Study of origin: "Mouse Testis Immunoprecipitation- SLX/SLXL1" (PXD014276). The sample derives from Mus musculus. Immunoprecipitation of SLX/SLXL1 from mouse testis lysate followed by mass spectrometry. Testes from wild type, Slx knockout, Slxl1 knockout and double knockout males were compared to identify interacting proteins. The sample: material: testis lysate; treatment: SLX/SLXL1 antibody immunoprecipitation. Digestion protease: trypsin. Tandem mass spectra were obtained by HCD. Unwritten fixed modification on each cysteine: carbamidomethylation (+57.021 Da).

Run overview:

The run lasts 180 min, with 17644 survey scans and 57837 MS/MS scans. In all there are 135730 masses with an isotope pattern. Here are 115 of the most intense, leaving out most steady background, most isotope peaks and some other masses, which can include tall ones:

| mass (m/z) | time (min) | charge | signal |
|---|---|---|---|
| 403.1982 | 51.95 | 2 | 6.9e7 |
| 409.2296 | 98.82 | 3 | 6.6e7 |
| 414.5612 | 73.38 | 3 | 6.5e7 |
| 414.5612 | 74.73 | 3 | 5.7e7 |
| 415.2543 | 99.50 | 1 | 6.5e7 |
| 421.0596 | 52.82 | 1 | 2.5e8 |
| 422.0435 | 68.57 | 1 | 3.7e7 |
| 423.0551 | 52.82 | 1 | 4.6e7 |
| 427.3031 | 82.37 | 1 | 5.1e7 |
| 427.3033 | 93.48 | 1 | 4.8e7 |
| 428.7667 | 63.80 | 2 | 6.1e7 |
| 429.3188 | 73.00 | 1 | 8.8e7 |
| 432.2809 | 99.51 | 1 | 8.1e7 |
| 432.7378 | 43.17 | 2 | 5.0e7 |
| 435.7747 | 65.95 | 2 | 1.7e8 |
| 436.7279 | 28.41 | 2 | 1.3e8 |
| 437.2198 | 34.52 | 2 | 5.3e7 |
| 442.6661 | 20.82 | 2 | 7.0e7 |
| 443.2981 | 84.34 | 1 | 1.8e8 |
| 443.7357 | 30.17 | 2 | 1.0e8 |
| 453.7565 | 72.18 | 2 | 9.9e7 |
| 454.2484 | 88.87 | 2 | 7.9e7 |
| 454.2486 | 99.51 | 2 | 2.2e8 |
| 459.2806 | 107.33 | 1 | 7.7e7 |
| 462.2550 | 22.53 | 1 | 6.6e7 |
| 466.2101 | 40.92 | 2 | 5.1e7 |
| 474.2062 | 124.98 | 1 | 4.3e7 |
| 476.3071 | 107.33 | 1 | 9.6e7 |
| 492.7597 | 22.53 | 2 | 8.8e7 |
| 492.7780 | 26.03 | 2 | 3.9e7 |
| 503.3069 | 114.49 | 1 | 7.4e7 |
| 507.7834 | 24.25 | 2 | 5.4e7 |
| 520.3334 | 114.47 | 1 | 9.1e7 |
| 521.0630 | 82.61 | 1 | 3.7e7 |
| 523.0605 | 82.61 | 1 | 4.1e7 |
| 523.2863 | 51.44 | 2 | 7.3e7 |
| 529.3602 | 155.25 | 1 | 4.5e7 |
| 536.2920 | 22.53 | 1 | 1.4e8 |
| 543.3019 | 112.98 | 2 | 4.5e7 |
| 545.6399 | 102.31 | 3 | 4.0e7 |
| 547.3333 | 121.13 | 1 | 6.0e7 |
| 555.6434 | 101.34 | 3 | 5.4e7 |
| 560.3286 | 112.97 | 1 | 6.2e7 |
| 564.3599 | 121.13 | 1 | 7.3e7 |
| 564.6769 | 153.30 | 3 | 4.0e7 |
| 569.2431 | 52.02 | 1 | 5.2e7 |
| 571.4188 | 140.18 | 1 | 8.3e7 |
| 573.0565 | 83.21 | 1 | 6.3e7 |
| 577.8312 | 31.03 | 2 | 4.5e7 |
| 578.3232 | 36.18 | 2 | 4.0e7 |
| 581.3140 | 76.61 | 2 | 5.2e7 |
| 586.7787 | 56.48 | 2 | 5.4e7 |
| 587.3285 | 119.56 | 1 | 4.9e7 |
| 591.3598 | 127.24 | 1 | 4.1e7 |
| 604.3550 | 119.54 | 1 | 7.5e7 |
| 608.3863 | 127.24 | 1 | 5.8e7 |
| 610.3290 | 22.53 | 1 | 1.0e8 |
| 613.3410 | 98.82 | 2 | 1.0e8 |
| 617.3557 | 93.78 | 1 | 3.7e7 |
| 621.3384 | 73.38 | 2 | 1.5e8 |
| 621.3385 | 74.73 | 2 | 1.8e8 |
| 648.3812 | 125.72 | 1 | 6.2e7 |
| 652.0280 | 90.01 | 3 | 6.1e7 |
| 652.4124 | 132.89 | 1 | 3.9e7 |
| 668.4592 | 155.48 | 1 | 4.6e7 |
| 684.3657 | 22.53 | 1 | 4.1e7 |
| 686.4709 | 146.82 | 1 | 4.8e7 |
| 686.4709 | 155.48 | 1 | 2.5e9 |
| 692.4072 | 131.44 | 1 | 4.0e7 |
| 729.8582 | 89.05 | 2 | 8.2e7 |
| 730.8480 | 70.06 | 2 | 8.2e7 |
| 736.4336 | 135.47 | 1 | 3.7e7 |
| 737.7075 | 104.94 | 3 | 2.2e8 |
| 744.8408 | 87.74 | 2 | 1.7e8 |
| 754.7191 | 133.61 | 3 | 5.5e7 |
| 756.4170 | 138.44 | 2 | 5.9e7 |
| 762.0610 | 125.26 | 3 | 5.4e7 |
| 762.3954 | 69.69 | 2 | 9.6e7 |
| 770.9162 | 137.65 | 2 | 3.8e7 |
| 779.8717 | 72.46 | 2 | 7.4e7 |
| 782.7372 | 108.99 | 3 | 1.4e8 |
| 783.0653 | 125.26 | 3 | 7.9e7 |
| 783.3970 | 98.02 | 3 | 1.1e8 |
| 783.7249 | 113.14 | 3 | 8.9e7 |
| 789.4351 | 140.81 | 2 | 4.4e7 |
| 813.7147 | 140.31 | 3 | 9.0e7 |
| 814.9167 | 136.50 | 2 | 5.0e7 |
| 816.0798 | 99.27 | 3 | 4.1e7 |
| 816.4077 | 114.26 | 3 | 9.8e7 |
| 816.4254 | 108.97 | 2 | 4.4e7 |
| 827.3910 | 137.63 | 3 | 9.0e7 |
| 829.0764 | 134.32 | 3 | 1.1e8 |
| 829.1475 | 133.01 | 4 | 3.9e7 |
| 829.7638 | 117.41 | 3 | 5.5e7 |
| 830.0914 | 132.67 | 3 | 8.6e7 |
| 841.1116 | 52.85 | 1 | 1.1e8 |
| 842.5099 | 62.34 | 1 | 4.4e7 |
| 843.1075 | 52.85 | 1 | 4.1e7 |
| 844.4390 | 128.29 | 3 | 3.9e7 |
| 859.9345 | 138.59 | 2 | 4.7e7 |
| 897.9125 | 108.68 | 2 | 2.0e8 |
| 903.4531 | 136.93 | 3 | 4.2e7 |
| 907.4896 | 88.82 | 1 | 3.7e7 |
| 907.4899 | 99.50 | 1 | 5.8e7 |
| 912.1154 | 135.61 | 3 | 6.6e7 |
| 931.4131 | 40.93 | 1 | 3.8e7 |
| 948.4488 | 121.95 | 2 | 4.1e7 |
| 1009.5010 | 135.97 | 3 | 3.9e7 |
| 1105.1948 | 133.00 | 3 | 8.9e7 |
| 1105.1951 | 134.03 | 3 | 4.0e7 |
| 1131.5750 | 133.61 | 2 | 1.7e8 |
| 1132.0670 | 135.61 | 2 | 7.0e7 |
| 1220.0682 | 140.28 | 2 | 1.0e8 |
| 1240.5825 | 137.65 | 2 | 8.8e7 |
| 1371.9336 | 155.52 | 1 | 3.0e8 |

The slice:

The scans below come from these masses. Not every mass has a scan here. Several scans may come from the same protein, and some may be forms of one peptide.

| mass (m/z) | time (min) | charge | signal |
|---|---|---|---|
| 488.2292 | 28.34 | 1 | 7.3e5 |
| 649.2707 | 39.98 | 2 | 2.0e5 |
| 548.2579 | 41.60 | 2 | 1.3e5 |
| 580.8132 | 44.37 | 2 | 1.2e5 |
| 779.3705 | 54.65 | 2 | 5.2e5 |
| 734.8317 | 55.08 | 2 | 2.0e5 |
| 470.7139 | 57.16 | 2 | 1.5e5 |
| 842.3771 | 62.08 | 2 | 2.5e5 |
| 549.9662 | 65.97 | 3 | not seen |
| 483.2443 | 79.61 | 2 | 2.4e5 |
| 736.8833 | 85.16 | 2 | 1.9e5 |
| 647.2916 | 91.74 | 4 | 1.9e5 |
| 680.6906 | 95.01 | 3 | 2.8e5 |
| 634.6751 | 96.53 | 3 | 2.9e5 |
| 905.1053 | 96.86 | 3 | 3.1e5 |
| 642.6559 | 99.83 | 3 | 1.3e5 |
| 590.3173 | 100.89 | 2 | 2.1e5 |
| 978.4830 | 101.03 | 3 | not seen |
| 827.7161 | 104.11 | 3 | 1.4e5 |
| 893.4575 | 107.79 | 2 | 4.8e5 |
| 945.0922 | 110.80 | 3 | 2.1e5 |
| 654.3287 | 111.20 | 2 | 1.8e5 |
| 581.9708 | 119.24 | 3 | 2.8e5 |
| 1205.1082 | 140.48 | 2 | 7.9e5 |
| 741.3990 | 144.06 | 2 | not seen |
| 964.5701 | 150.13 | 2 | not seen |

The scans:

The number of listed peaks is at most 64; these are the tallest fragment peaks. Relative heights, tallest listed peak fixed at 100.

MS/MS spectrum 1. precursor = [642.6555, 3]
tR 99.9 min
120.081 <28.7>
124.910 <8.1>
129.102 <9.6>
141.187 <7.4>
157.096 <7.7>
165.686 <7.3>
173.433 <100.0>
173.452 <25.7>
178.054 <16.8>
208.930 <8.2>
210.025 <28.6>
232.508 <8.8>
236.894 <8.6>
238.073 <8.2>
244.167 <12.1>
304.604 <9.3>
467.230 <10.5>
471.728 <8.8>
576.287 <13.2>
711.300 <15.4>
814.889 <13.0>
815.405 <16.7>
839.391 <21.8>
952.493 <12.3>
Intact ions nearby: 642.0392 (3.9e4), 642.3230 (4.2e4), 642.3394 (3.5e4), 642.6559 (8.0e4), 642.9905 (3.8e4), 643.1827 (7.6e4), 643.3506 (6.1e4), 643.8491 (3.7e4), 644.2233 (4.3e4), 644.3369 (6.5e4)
What each peak is: imm. F at 120.08 | y3 at 467.23 | y5 at 711.30 | y13 2+ at 814.89 | y6 at 839.39
Best candidate: LSPSEEAFILKEDYER
Confidence in the match: probable

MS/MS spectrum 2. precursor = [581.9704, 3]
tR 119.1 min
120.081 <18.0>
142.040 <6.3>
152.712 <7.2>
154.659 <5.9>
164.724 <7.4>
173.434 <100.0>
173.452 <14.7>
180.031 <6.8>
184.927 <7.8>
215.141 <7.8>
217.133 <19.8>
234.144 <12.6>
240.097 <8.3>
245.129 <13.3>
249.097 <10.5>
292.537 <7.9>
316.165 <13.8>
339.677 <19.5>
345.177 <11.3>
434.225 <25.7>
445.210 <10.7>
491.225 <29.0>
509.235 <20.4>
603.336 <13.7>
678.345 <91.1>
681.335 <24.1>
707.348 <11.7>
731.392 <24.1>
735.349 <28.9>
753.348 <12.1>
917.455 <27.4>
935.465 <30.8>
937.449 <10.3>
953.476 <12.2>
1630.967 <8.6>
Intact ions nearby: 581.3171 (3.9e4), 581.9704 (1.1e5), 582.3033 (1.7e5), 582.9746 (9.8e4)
What each peak is: imm. F at 120.08 | a2 at 215.14 | internal PF-CO at 217.13 | y2 at 234.14 | internal PF at 245.13 | internal PFA at 316.17 | y6 2+ at 339.68 | y3-H2O at 345.18 | y4 at 434.23 | internal PFAE at 445.21 | b4-H2O at 491.23 | b4 at 509.24 | y6 at 678.35 | b6-H2O at 735.35 | b8-H2O at 935.47 | b8 at 953.48
Best candidate: EIEHPFISLPFAESK
Confidence in the match: probable

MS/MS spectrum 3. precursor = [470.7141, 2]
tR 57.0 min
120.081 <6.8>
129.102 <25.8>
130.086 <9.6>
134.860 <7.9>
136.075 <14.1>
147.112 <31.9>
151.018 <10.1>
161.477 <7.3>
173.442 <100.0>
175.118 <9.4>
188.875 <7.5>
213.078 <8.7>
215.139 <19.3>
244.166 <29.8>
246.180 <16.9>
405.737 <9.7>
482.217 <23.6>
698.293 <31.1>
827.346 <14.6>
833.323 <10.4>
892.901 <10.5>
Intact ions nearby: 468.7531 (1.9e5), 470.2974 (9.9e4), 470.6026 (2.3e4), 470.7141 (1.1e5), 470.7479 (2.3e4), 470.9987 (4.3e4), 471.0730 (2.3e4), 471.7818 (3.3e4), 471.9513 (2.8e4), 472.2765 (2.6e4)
What each peak is: imm. F at 120.08 | y1 at 175.12 | a2 at 215.14 | y3 at 482.22 | y5 at 698.29 | y6 at 827.35
Best candidate: LETDCFR
Confidence in the match: probable

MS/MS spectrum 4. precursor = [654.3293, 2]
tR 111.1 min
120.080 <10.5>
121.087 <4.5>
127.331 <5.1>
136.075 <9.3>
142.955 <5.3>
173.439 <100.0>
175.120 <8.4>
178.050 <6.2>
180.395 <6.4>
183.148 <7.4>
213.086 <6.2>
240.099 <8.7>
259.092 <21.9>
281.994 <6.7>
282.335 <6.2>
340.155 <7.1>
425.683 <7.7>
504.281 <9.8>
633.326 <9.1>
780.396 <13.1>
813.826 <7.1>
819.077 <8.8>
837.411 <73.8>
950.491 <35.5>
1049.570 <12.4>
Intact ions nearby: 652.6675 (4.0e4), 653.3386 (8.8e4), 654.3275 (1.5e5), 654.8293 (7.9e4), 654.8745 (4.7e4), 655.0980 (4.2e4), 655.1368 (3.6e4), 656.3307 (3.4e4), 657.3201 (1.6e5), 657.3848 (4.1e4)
What each peak is: imm. F at 120.08 | y1 at 175.12 | b2 at 259.09 | b3-H2O at 340.16 | y4 at 504.28 | y5 at 633.33 | y6 at 780.40 | y7 at 837.41 | y8 at 950.49 | y9 at 1049.57
Best candidate: EEVLGFEELSR
Confidence in the match: secure

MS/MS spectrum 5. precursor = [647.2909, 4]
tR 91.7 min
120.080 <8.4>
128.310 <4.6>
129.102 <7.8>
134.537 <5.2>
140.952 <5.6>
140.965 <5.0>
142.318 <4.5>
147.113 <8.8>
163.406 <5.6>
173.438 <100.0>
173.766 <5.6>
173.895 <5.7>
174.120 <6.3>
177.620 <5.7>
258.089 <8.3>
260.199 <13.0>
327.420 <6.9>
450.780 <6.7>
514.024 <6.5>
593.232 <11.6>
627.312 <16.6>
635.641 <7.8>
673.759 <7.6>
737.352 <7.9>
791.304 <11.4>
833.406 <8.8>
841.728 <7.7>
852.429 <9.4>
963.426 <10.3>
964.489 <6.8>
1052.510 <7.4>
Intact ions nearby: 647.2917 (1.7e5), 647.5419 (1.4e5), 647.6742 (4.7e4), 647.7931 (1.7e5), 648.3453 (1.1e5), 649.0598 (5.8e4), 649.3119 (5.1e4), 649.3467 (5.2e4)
What each peak is: imm. F at 120.08 | y1-H2O at 129.10 | y1 at 147.11 | b2 at 258.09 | y2 at 260.20 | internal PQHDD at 593.23 | y5 at 627.31 | b11 2+ at 673.76 | y6-H2O at 737.35 | b6 at 791.30 | y7 at 852.43
Best candidate: PCQFEEMSAEHFIQPQHDDLK
Confidence in the match: probable

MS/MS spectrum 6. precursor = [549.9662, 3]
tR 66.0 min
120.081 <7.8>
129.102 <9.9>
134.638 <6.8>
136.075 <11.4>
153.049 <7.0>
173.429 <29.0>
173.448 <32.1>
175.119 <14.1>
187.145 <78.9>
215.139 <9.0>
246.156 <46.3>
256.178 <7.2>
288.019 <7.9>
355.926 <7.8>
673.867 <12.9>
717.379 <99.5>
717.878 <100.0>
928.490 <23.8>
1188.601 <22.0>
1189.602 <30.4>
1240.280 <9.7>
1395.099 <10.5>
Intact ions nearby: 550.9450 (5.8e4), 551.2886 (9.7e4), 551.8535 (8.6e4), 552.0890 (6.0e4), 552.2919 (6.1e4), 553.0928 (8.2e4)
What each peak is: imm. Y at 136.08 | y1 at 175.12 | a2 at 187.15 | b2 at 215.14 | y2 at 246.16 | internal VR at 256.18 | y11 2+ at 673.87 | y12 2+ at 717.38 | y12 2+ iso1 at 717.88 | y8 at 928.49
Best candidate: TLSYVRPQTLQDAR
Confidence in the match: probable

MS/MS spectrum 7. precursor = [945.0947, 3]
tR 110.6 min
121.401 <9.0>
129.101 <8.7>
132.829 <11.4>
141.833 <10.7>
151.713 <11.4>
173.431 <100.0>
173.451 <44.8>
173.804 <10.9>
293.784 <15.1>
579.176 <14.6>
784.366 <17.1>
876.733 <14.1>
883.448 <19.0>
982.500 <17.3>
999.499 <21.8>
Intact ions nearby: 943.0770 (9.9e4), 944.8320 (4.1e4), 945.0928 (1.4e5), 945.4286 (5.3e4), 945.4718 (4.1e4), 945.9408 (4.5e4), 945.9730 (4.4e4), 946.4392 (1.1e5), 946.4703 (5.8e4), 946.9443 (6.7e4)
What each peak is: y7 at 784.37 | y8 at 883.45 | y9 at 982.50
Best candidate: ESCSEDSEAGPVESLSSVVVQHADASR picked at isotope +1
Confidence in the match: uncertain

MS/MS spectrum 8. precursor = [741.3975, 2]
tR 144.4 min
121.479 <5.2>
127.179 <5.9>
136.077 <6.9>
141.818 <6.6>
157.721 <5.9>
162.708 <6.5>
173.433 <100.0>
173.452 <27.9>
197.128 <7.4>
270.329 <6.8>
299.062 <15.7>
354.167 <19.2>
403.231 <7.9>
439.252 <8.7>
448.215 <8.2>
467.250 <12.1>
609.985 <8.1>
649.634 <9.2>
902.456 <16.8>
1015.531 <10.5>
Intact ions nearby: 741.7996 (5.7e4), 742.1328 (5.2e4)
What each peak is: a2 at 197.13 | b3 at 354.17 | y3 at 403.23 | a4 at 439.25 | b4 at 467.25 | y7 at 902.46 | y8 at 1015.53
Best candidate: (pyro)-QLELLEQIEQQK
Confidence in the match: probable

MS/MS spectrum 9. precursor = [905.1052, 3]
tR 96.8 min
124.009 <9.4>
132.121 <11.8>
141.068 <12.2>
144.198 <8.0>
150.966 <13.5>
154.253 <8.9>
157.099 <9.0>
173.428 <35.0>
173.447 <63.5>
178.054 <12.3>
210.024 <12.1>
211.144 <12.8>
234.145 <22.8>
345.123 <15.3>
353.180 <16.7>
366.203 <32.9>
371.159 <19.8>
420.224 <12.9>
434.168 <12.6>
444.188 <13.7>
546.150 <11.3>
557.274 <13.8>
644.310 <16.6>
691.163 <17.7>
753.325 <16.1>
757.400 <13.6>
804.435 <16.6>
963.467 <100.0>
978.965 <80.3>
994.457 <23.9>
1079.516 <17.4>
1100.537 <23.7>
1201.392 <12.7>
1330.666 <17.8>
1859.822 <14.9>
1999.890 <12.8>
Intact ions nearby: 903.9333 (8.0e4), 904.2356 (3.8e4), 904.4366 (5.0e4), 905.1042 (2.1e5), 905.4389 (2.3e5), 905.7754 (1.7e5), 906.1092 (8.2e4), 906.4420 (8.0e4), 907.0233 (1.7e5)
What each peak is: b2 at 211.14 | y2 at 234.15 | internal PSC at 345.12 | internal PSAD at 371.16 | internal SCVS at 434.17 | b5 at 557.27 | b6 at 644.31 | y7 at 753.33 | b7 at 757.40 | y9 at 963.47 | y19 2+ at 978.97 | y10 at 1100.54
Best candidate: LPSCVSLPSADSGITQHPLSTESDSK
Confidence in the match: probable

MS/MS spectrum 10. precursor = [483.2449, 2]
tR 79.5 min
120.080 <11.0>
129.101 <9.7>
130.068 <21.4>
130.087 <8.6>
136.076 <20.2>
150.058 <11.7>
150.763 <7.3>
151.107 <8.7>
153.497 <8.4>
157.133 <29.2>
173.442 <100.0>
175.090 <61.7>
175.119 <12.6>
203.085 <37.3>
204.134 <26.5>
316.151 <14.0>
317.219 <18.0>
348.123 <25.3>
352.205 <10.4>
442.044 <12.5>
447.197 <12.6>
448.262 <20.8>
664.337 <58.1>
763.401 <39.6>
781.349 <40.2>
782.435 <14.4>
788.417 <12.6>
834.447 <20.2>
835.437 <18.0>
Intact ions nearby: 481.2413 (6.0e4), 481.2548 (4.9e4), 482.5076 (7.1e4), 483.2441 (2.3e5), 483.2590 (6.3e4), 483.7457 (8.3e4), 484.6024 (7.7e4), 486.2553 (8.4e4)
What each peak is: y1-H2O at 129.10 | y1-NH3 at 130.09 | a2 at 175.09 | b2 at 203.09 | y2 at 204.13 | internal VSE at 316.15 | y3 at 317.22 | internal SEM at 348.12 | y4 at 448.26 | y6 at 664.34 | y7 at 763.40 | y8 at 834.45
Best candidate: MAVSEMLGK
Confidence in the match: secure

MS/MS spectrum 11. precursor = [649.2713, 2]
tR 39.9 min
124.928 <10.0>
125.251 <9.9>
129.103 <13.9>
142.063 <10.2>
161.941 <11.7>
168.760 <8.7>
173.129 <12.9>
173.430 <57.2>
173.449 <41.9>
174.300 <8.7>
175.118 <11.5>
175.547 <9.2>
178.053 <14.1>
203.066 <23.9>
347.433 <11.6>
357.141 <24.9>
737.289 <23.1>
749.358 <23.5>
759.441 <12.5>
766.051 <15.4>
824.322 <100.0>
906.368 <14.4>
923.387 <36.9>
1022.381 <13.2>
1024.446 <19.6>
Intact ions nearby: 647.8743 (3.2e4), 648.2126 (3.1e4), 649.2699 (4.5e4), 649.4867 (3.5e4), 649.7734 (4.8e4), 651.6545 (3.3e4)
What each peak is: y1 at 175.12 | b2 at 203.07 | b4-H2O at 357.14 | y6 at 737.29 | y7 at 824.32 | y8-NH3 at 906.37 | y8 at 923.39 | y9 at 1024.45
Best candidate: SDATVSSDNMDR
Confidence in the match: secure

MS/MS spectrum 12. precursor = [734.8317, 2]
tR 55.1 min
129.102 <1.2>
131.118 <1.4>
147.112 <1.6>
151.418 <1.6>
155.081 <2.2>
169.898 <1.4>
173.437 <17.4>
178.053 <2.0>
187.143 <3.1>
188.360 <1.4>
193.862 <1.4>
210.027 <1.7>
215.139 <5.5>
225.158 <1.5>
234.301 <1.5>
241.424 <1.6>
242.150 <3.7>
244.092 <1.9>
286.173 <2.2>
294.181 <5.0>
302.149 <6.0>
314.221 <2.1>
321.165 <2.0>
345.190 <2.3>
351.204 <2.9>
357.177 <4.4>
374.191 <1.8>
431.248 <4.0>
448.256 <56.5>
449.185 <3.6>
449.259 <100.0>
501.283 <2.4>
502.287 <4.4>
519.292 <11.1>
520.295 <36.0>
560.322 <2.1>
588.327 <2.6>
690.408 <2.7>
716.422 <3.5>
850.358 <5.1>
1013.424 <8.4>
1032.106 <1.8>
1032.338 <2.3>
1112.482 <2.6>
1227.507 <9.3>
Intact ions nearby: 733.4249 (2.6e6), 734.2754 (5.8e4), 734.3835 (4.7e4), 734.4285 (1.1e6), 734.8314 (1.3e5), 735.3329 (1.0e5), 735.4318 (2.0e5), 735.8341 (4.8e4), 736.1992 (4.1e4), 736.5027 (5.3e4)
What each peak is: b2 at 242.15 | b3 at 357.18 | y7 at 850.36 | y8 at 1013.42 | y9 at 1112.48 | y10 at 1227.51
Best candidate: LQDVYSSEEENR
Confidence in the match: probable

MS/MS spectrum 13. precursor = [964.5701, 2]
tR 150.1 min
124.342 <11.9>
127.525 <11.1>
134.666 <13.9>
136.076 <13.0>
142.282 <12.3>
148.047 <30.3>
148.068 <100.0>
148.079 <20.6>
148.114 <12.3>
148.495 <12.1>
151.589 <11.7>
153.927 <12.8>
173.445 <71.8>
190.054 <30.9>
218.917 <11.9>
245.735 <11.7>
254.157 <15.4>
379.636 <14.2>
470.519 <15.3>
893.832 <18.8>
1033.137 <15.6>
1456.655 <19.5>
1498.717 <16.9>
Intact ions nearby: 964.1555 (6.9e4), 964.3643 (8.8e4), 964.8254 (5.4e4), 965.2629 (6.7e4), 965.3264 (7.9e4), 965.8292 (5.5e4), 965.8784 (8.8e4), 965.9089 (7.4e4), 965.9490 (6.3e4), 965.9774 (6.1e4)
What each peak is: no ion series assigned
Best candidate: unknown

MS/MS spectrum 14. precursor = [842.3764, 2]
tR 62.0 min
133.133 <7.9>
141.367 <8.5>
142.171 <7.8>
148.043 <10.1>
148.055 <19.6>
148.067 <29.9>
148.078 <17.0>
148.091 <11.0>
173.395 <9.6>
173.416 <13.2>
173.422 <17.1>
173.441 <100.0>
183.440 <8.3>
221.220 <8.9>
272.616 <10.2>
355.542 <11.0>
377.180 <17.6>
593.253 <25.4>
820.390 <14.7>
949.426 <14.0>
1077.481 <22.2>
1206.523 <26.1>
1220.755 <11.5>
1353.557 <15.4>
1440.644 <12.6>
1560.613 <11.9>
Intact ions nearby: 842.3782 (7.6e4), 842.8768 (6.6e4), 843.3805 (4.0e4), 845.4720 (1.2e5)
What each peak is: y3 at 377.18 | y5 at 593.25 | y7 at 820.39 | y8 at 949.43 | y9 at 1077.48 | y10 at 1206.52 | y12 at 1440.64
Best candidate: TAASFEQEQVTDSDR
Confidence in the match: secure

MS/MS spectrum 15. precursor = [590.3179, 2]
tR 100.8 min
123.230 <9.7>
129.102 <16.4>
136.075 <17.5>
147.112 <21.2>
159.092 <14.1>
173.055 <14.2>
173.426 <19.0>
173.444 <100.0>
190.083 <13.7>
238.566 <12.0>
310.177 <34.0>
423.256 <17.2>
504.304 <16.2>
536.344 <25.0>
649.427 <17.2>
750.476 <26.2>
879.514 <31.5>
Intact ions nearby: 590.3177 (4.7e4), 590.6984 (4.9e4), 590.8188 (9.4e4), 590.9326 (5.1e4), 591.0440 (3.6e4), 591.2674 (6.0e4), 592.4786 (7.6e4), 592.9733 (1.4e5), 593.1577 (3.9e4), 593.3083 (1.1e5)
What each peak is: y1-H2O at 129.10 | imm. Y at 136.08 | y1 at 147.11 | b2 at 173.06 | y2 at 310.18 | y3 at 423.26 | y4 at 536.34 | y5 at 649.43 | y6 at 750.48 | y7 at 879.51
Best candidate: DGQETLLLYK
Confidence in the match: secure

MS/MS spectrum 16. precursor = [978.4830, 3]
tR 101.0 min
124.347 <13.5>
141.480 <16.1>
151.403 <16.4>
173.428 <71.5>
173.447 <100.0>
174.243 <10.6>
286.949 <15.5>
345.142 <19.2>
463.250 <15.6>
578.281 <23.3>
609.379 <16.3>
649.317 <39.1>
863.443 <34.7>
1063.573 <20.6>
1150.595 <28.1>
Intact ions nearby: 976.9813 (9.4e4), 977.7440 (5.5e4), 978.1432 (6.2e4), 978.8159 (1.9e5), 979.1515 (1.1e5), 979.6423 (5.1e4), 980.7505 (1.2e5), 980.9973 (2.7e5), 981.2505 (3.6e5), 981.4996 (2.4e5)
What each peak is: b3 at 345.14 | y4 at 463.25 | y5 at 578.28 | y6 at 649.32 | y8 at 863.44 | y10 at 1063.57 | y11 at 1150.60
Best candidate: SEQAGSSLPHQVAQQSFSSLTLADTQSK picked at isotope +1
Confidence in the match: probable

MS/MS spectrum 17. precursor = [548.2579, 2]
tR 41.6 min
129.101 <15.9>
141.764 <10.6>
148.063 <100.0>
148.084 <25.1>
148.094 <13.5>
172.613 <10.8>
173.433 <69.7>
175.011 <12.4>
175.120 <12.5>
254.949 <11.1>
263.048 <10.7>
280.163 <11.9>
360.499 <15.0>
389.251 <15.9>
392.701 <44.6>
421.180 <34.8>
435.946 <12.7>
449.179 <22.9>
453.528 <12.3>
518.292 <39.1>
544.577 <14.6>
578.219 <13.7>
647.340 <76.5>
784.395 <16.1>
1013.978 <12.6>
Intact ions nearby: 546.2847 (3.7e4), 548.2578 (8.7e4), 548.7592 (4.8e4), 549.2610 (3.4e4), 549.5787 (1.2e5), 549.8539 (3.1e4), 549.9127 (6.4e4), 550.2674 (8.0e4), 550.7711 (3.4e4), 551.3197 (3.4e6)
What each peak is: y1 at 175.12 | y3 at 389.25 | y6 2+ at 392.70 | a4 at 421.18 | b4 at 449.18 | y4 at 518.29 | b5 at 578.22 | y5 at 647.34 | y6 at 784.40
Best candidate: (pyro)-QEAHEETLR
Confidence in the match: secure

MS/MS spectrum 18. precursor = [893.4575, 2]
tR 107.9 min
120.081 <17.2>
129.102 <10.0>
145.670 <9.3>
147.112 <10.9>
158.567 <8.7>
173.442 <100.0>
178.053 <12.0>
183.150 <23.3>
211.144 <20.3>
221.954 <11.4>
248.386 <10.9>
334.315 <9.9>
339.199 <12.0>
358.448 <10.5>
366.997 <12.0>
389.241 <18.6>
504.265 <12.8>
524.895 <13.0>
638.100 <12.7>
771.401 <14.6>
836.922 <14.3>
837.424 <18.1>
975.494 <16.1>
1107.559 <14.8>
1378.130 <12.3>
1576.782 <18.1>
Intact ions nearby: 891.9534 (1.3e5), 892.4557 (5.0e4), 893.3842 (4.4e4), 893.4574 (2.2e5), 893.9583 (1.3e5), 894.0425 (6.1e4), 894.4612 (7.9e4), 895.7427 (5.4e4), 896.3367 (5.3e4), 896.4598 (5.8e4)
What each peak is: y1-H2O at 129.10 | y1 at 147.11 | a2 at 183.15 | b2 at 211.14 | y3 at 389.24 | y4 at 504.27 | y14 2+ at 836.92 | y14 2+ iso1 at 837.42 | y8 at 975.49
Best candidate: LPLQNNMTEQLDLEK
Confidence in the match: probable

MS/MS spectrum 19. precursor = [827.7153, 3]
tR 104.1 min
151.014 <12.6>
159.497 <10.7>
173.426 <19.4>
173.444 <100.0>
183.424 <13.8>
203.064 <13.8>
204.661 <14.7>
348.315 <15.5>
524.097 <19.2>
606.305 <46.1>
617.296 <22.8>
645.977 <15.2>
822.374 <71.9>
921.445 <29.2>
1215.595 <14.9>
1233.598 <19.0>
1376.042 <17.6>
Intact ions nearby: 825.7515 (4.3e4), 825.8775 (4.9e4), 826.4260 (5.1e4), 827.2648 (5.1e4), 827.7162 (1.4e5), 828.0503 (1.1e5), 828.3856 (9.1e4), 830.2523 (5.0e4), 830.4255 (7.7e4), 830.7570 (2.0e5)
What each peak is: y5 at 606.31 | y11 2+ at 617.30 | y7 at 822.37 | y8 at 921.45 | y11-H2O at 1215.60 | y11 at 1233.60
Best candidate: GLCSQQTDALSSPSQVTDWGTSR
Confidence in the match: uncertain

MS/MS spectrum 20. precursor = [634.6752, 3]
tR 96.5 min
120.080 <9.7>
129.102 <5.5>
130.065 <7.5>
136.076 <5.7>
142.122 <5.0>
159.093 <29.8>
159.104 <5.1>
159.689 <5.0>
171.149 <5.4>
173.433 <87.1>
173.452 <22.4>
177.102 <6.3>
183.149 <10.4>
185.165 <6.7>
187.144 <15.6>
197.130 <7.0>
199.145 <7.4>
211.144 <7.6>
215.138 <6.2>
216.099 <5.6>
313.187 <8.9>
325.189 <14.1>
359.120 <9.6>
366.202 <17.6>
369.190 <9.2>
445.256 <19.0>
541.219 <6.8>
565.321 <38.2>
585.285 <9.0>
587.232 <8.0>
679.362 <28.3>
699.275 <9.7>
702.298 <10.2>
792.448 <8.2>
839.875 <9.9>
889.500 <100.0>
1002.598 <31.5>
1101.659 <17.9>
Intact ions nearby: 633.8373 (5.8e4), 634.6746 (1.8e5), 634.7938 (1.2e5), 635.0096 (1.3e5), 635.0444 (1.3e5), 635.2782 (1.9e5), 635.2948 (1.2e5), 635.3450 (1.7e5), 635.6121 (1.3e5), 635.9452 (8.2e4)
What each peak is: internal VV-CO at 171.15 | internal LP-CO at 183.15 | a2 at 187.14 | b2-H2O at 197.13 | internal VV at 199.15 | internal LP at 211.14 | b2 at 215.14 | internal NVV at 313.19 | internal PIN at 325.19 | internal DEN at 359.12 | y8 2+ at 445.26 | y5 at 565.32 | y6 at 679.36 | b6 at 702.30 | y7 at 792.45 | y8 at 889.50 | y9 at 1002.60 | y10 at 1101.66
Best candidate: LTEDENVVLPINPHVGR
Confidence in the match: secure

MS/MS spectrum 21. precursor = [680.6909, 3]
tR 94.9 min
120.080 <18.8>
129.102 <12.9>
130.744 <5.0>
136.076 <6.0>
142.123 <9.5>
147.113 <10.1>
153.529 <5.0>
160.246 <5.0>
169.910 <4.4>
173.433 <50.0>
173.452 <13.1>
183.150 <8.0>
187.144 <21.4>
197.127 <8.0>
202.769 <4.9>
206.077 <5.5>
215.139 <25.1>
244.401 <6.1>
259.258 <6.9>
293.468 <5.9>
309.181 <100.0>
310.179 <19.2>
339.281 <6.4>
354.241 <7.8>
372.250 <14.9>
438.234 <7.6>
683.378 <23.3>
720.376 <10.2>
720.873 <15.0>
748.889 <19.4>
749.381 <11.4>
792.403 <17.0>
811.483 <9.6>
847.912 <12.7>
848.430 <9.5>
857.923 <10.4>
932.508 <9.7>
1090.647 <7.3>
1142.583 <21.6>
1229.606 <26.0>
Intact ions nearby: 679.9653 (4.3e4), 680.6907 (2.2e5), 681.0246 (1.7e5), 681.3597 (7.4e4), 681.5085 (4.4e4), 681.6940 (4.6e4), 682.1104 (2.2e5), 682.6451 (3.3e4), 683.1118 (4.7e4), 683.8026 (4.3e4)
What each peak is: y1-H2O at 129.10 | imm. Y at 136.08 | y1 at 147.11 | a2 at 187.14 | b2-H2O at 197.13 | b2 at 215.14 | y2 at 310.18 | y5 at 683.38 | y12 2+ at 720.38 | y12 2+ iso1 at 720.87 | y13 2+ at 748.89 | y14 2+ at 792.40 | y6 at 811.48 | y15-H2O 2+ at 847.91 | y9 at 1142.58 | b12 at 1229.61
Best candidate: LTIESGPLSSEDKPLYYK
Confidence in the match: secure

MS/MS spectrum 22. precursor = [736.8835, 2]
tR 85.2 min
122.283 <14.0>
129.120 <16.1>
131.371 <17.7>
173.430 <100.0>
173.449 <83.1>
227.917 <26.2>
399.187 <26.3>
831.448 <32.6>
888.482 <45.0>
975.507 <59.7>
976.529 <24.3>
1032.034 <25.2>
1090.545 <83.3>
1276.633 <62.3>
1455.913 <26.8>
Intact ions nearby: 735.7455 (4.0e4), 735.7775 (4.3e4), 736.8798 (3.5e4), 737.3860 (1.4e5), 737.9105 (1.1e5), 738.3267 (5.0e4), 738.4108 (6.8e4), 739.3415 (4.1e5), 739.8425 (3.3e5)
What each peak is: internal PSVD at 399.19 | y7 at 831.45 | y8 at 888.48 | y9 at 975.51 | y10 at 1090.55 | y12 at 1276.63
Best candidate: VPSVDSGAIITEER
Confidence in the match: probable

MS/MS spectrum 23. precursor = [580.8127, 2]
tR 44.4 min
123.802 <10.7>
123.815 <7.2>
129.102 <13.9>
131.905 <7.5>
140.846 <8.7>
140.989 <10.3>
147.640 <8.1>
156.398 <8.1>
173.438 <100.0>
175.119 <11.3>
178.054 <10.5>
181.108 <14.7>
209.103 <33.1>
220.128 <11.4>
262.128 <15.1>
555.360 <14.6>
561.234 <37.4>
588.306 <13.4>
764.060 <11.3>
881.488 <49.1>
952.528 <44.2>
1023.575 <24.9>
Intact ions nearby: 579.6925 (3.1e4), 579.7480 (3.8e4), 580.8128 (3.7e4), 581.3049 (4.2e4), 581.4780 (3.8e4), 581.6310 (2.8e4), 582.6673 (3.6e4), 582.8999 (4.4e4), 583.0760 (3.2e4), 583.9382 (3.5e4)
What each peak is: y1 at 175.12 | a2 at 181.11 | b2 at 209.10 | b3-H2O at 262.13 | y5 at 555.36 | y8 at 881.49 | y9 at 952.53 | y10 at 1023.58
Best candidate: HAAPNDAVIPR
Confidence in the match: secure

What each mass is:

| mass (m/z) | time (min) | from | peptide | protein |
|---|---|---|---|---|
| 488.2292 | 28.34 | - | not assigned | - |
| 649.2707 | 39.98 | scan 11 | SDATVSSDNMDR | Cep295 |
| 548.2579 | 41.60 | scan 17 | (pyro)-QEAHEETLR | Cep295 |
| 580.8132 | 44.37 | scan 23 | HAAPNDAVIPR | Cep295 |
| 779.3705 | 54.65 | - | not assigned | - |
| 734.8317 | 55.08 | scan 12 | LQDVYSSEEENR | Cep295 |
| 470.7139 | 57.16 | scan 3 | LETDCFR | Cep295 |
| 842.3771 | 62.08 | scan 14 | TAASFEQEQVTDSDR | Cep295 |
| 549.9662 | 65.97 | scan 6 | TLSYVRPQTLQDAR | Cep295 |
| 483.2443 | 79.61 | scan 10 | MAVSEMLGK | Cep295 |
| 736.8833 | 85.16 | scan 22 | VPSVDSGAIITEER | Cep295 |
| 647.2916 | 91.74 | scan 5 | PCQFEEMSAEHFIQPQHDDLK | Cep295 |
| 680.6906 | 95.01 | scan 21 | LTIESGPLSSEDKPLYYK | Cep295 |
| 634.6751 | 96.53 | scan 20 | LTEDENVVLPINPHVGR | Cep295 |
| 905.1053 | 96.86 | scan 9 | LPSCVSLPSADSGITQHPLSTESDSK | Cep295 |
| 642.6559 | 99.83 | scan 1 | LSPSEEAFILKEDYER | Cep295 |
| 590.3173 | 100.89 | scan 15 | DGQETLLLYK | Cep295 |
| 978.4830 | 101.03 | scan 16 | SEQAGSSLPHQVAQQSFSSLTLADTQSK picked at isotope +1 | Cep295 |
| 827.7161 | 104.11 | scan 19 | GLCSQQTDALSSPSQVTDWGTSR (uncertain) | Cep295, if the peptide is right |
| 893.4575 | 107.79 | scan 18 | LPLQNNMTEQLDLEK | Cep295 |
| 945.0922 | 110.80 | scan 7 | ESCSEDSEAGPVESLSSVVVQHADASR picked at isotope +1 (uncertain) | Cep295, if the peptide is right |
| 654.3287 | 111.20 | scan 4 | EEVLGFEELSR | Cep295 |
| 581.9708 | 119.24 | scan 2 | EIEHPFISLPFAESK | Cep295 |
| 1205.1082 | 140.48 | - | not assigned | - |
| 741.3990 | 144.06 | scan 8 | (pyro)-QLELLEQIEQQK | Cep295 |
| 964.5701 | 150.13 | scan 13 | not assigned | - |

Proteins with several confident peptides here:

- Scans 1, 2, 3, 4, 5, 6, 8, 9, 10, 11, 12, 14, 15, 16, 17, 18, 20, 21, 22 and 23: 20 peptides of Centrosomal protein of 295 kDa (Cep295, Q8BQ48). These scans cover residues 12-27, 404-450, 503-514, 517-523, 669-677, 712-725, 886-897, 950-977, 1038-1047, 1083-1094, 1250-1275, 1323-1331, 1433-1453, 1540-1554, 1586-1600, 1614-1624, 2192-2202 and 2211-2227 of its 2412 residues. Scans 7 and 19 may belong here too.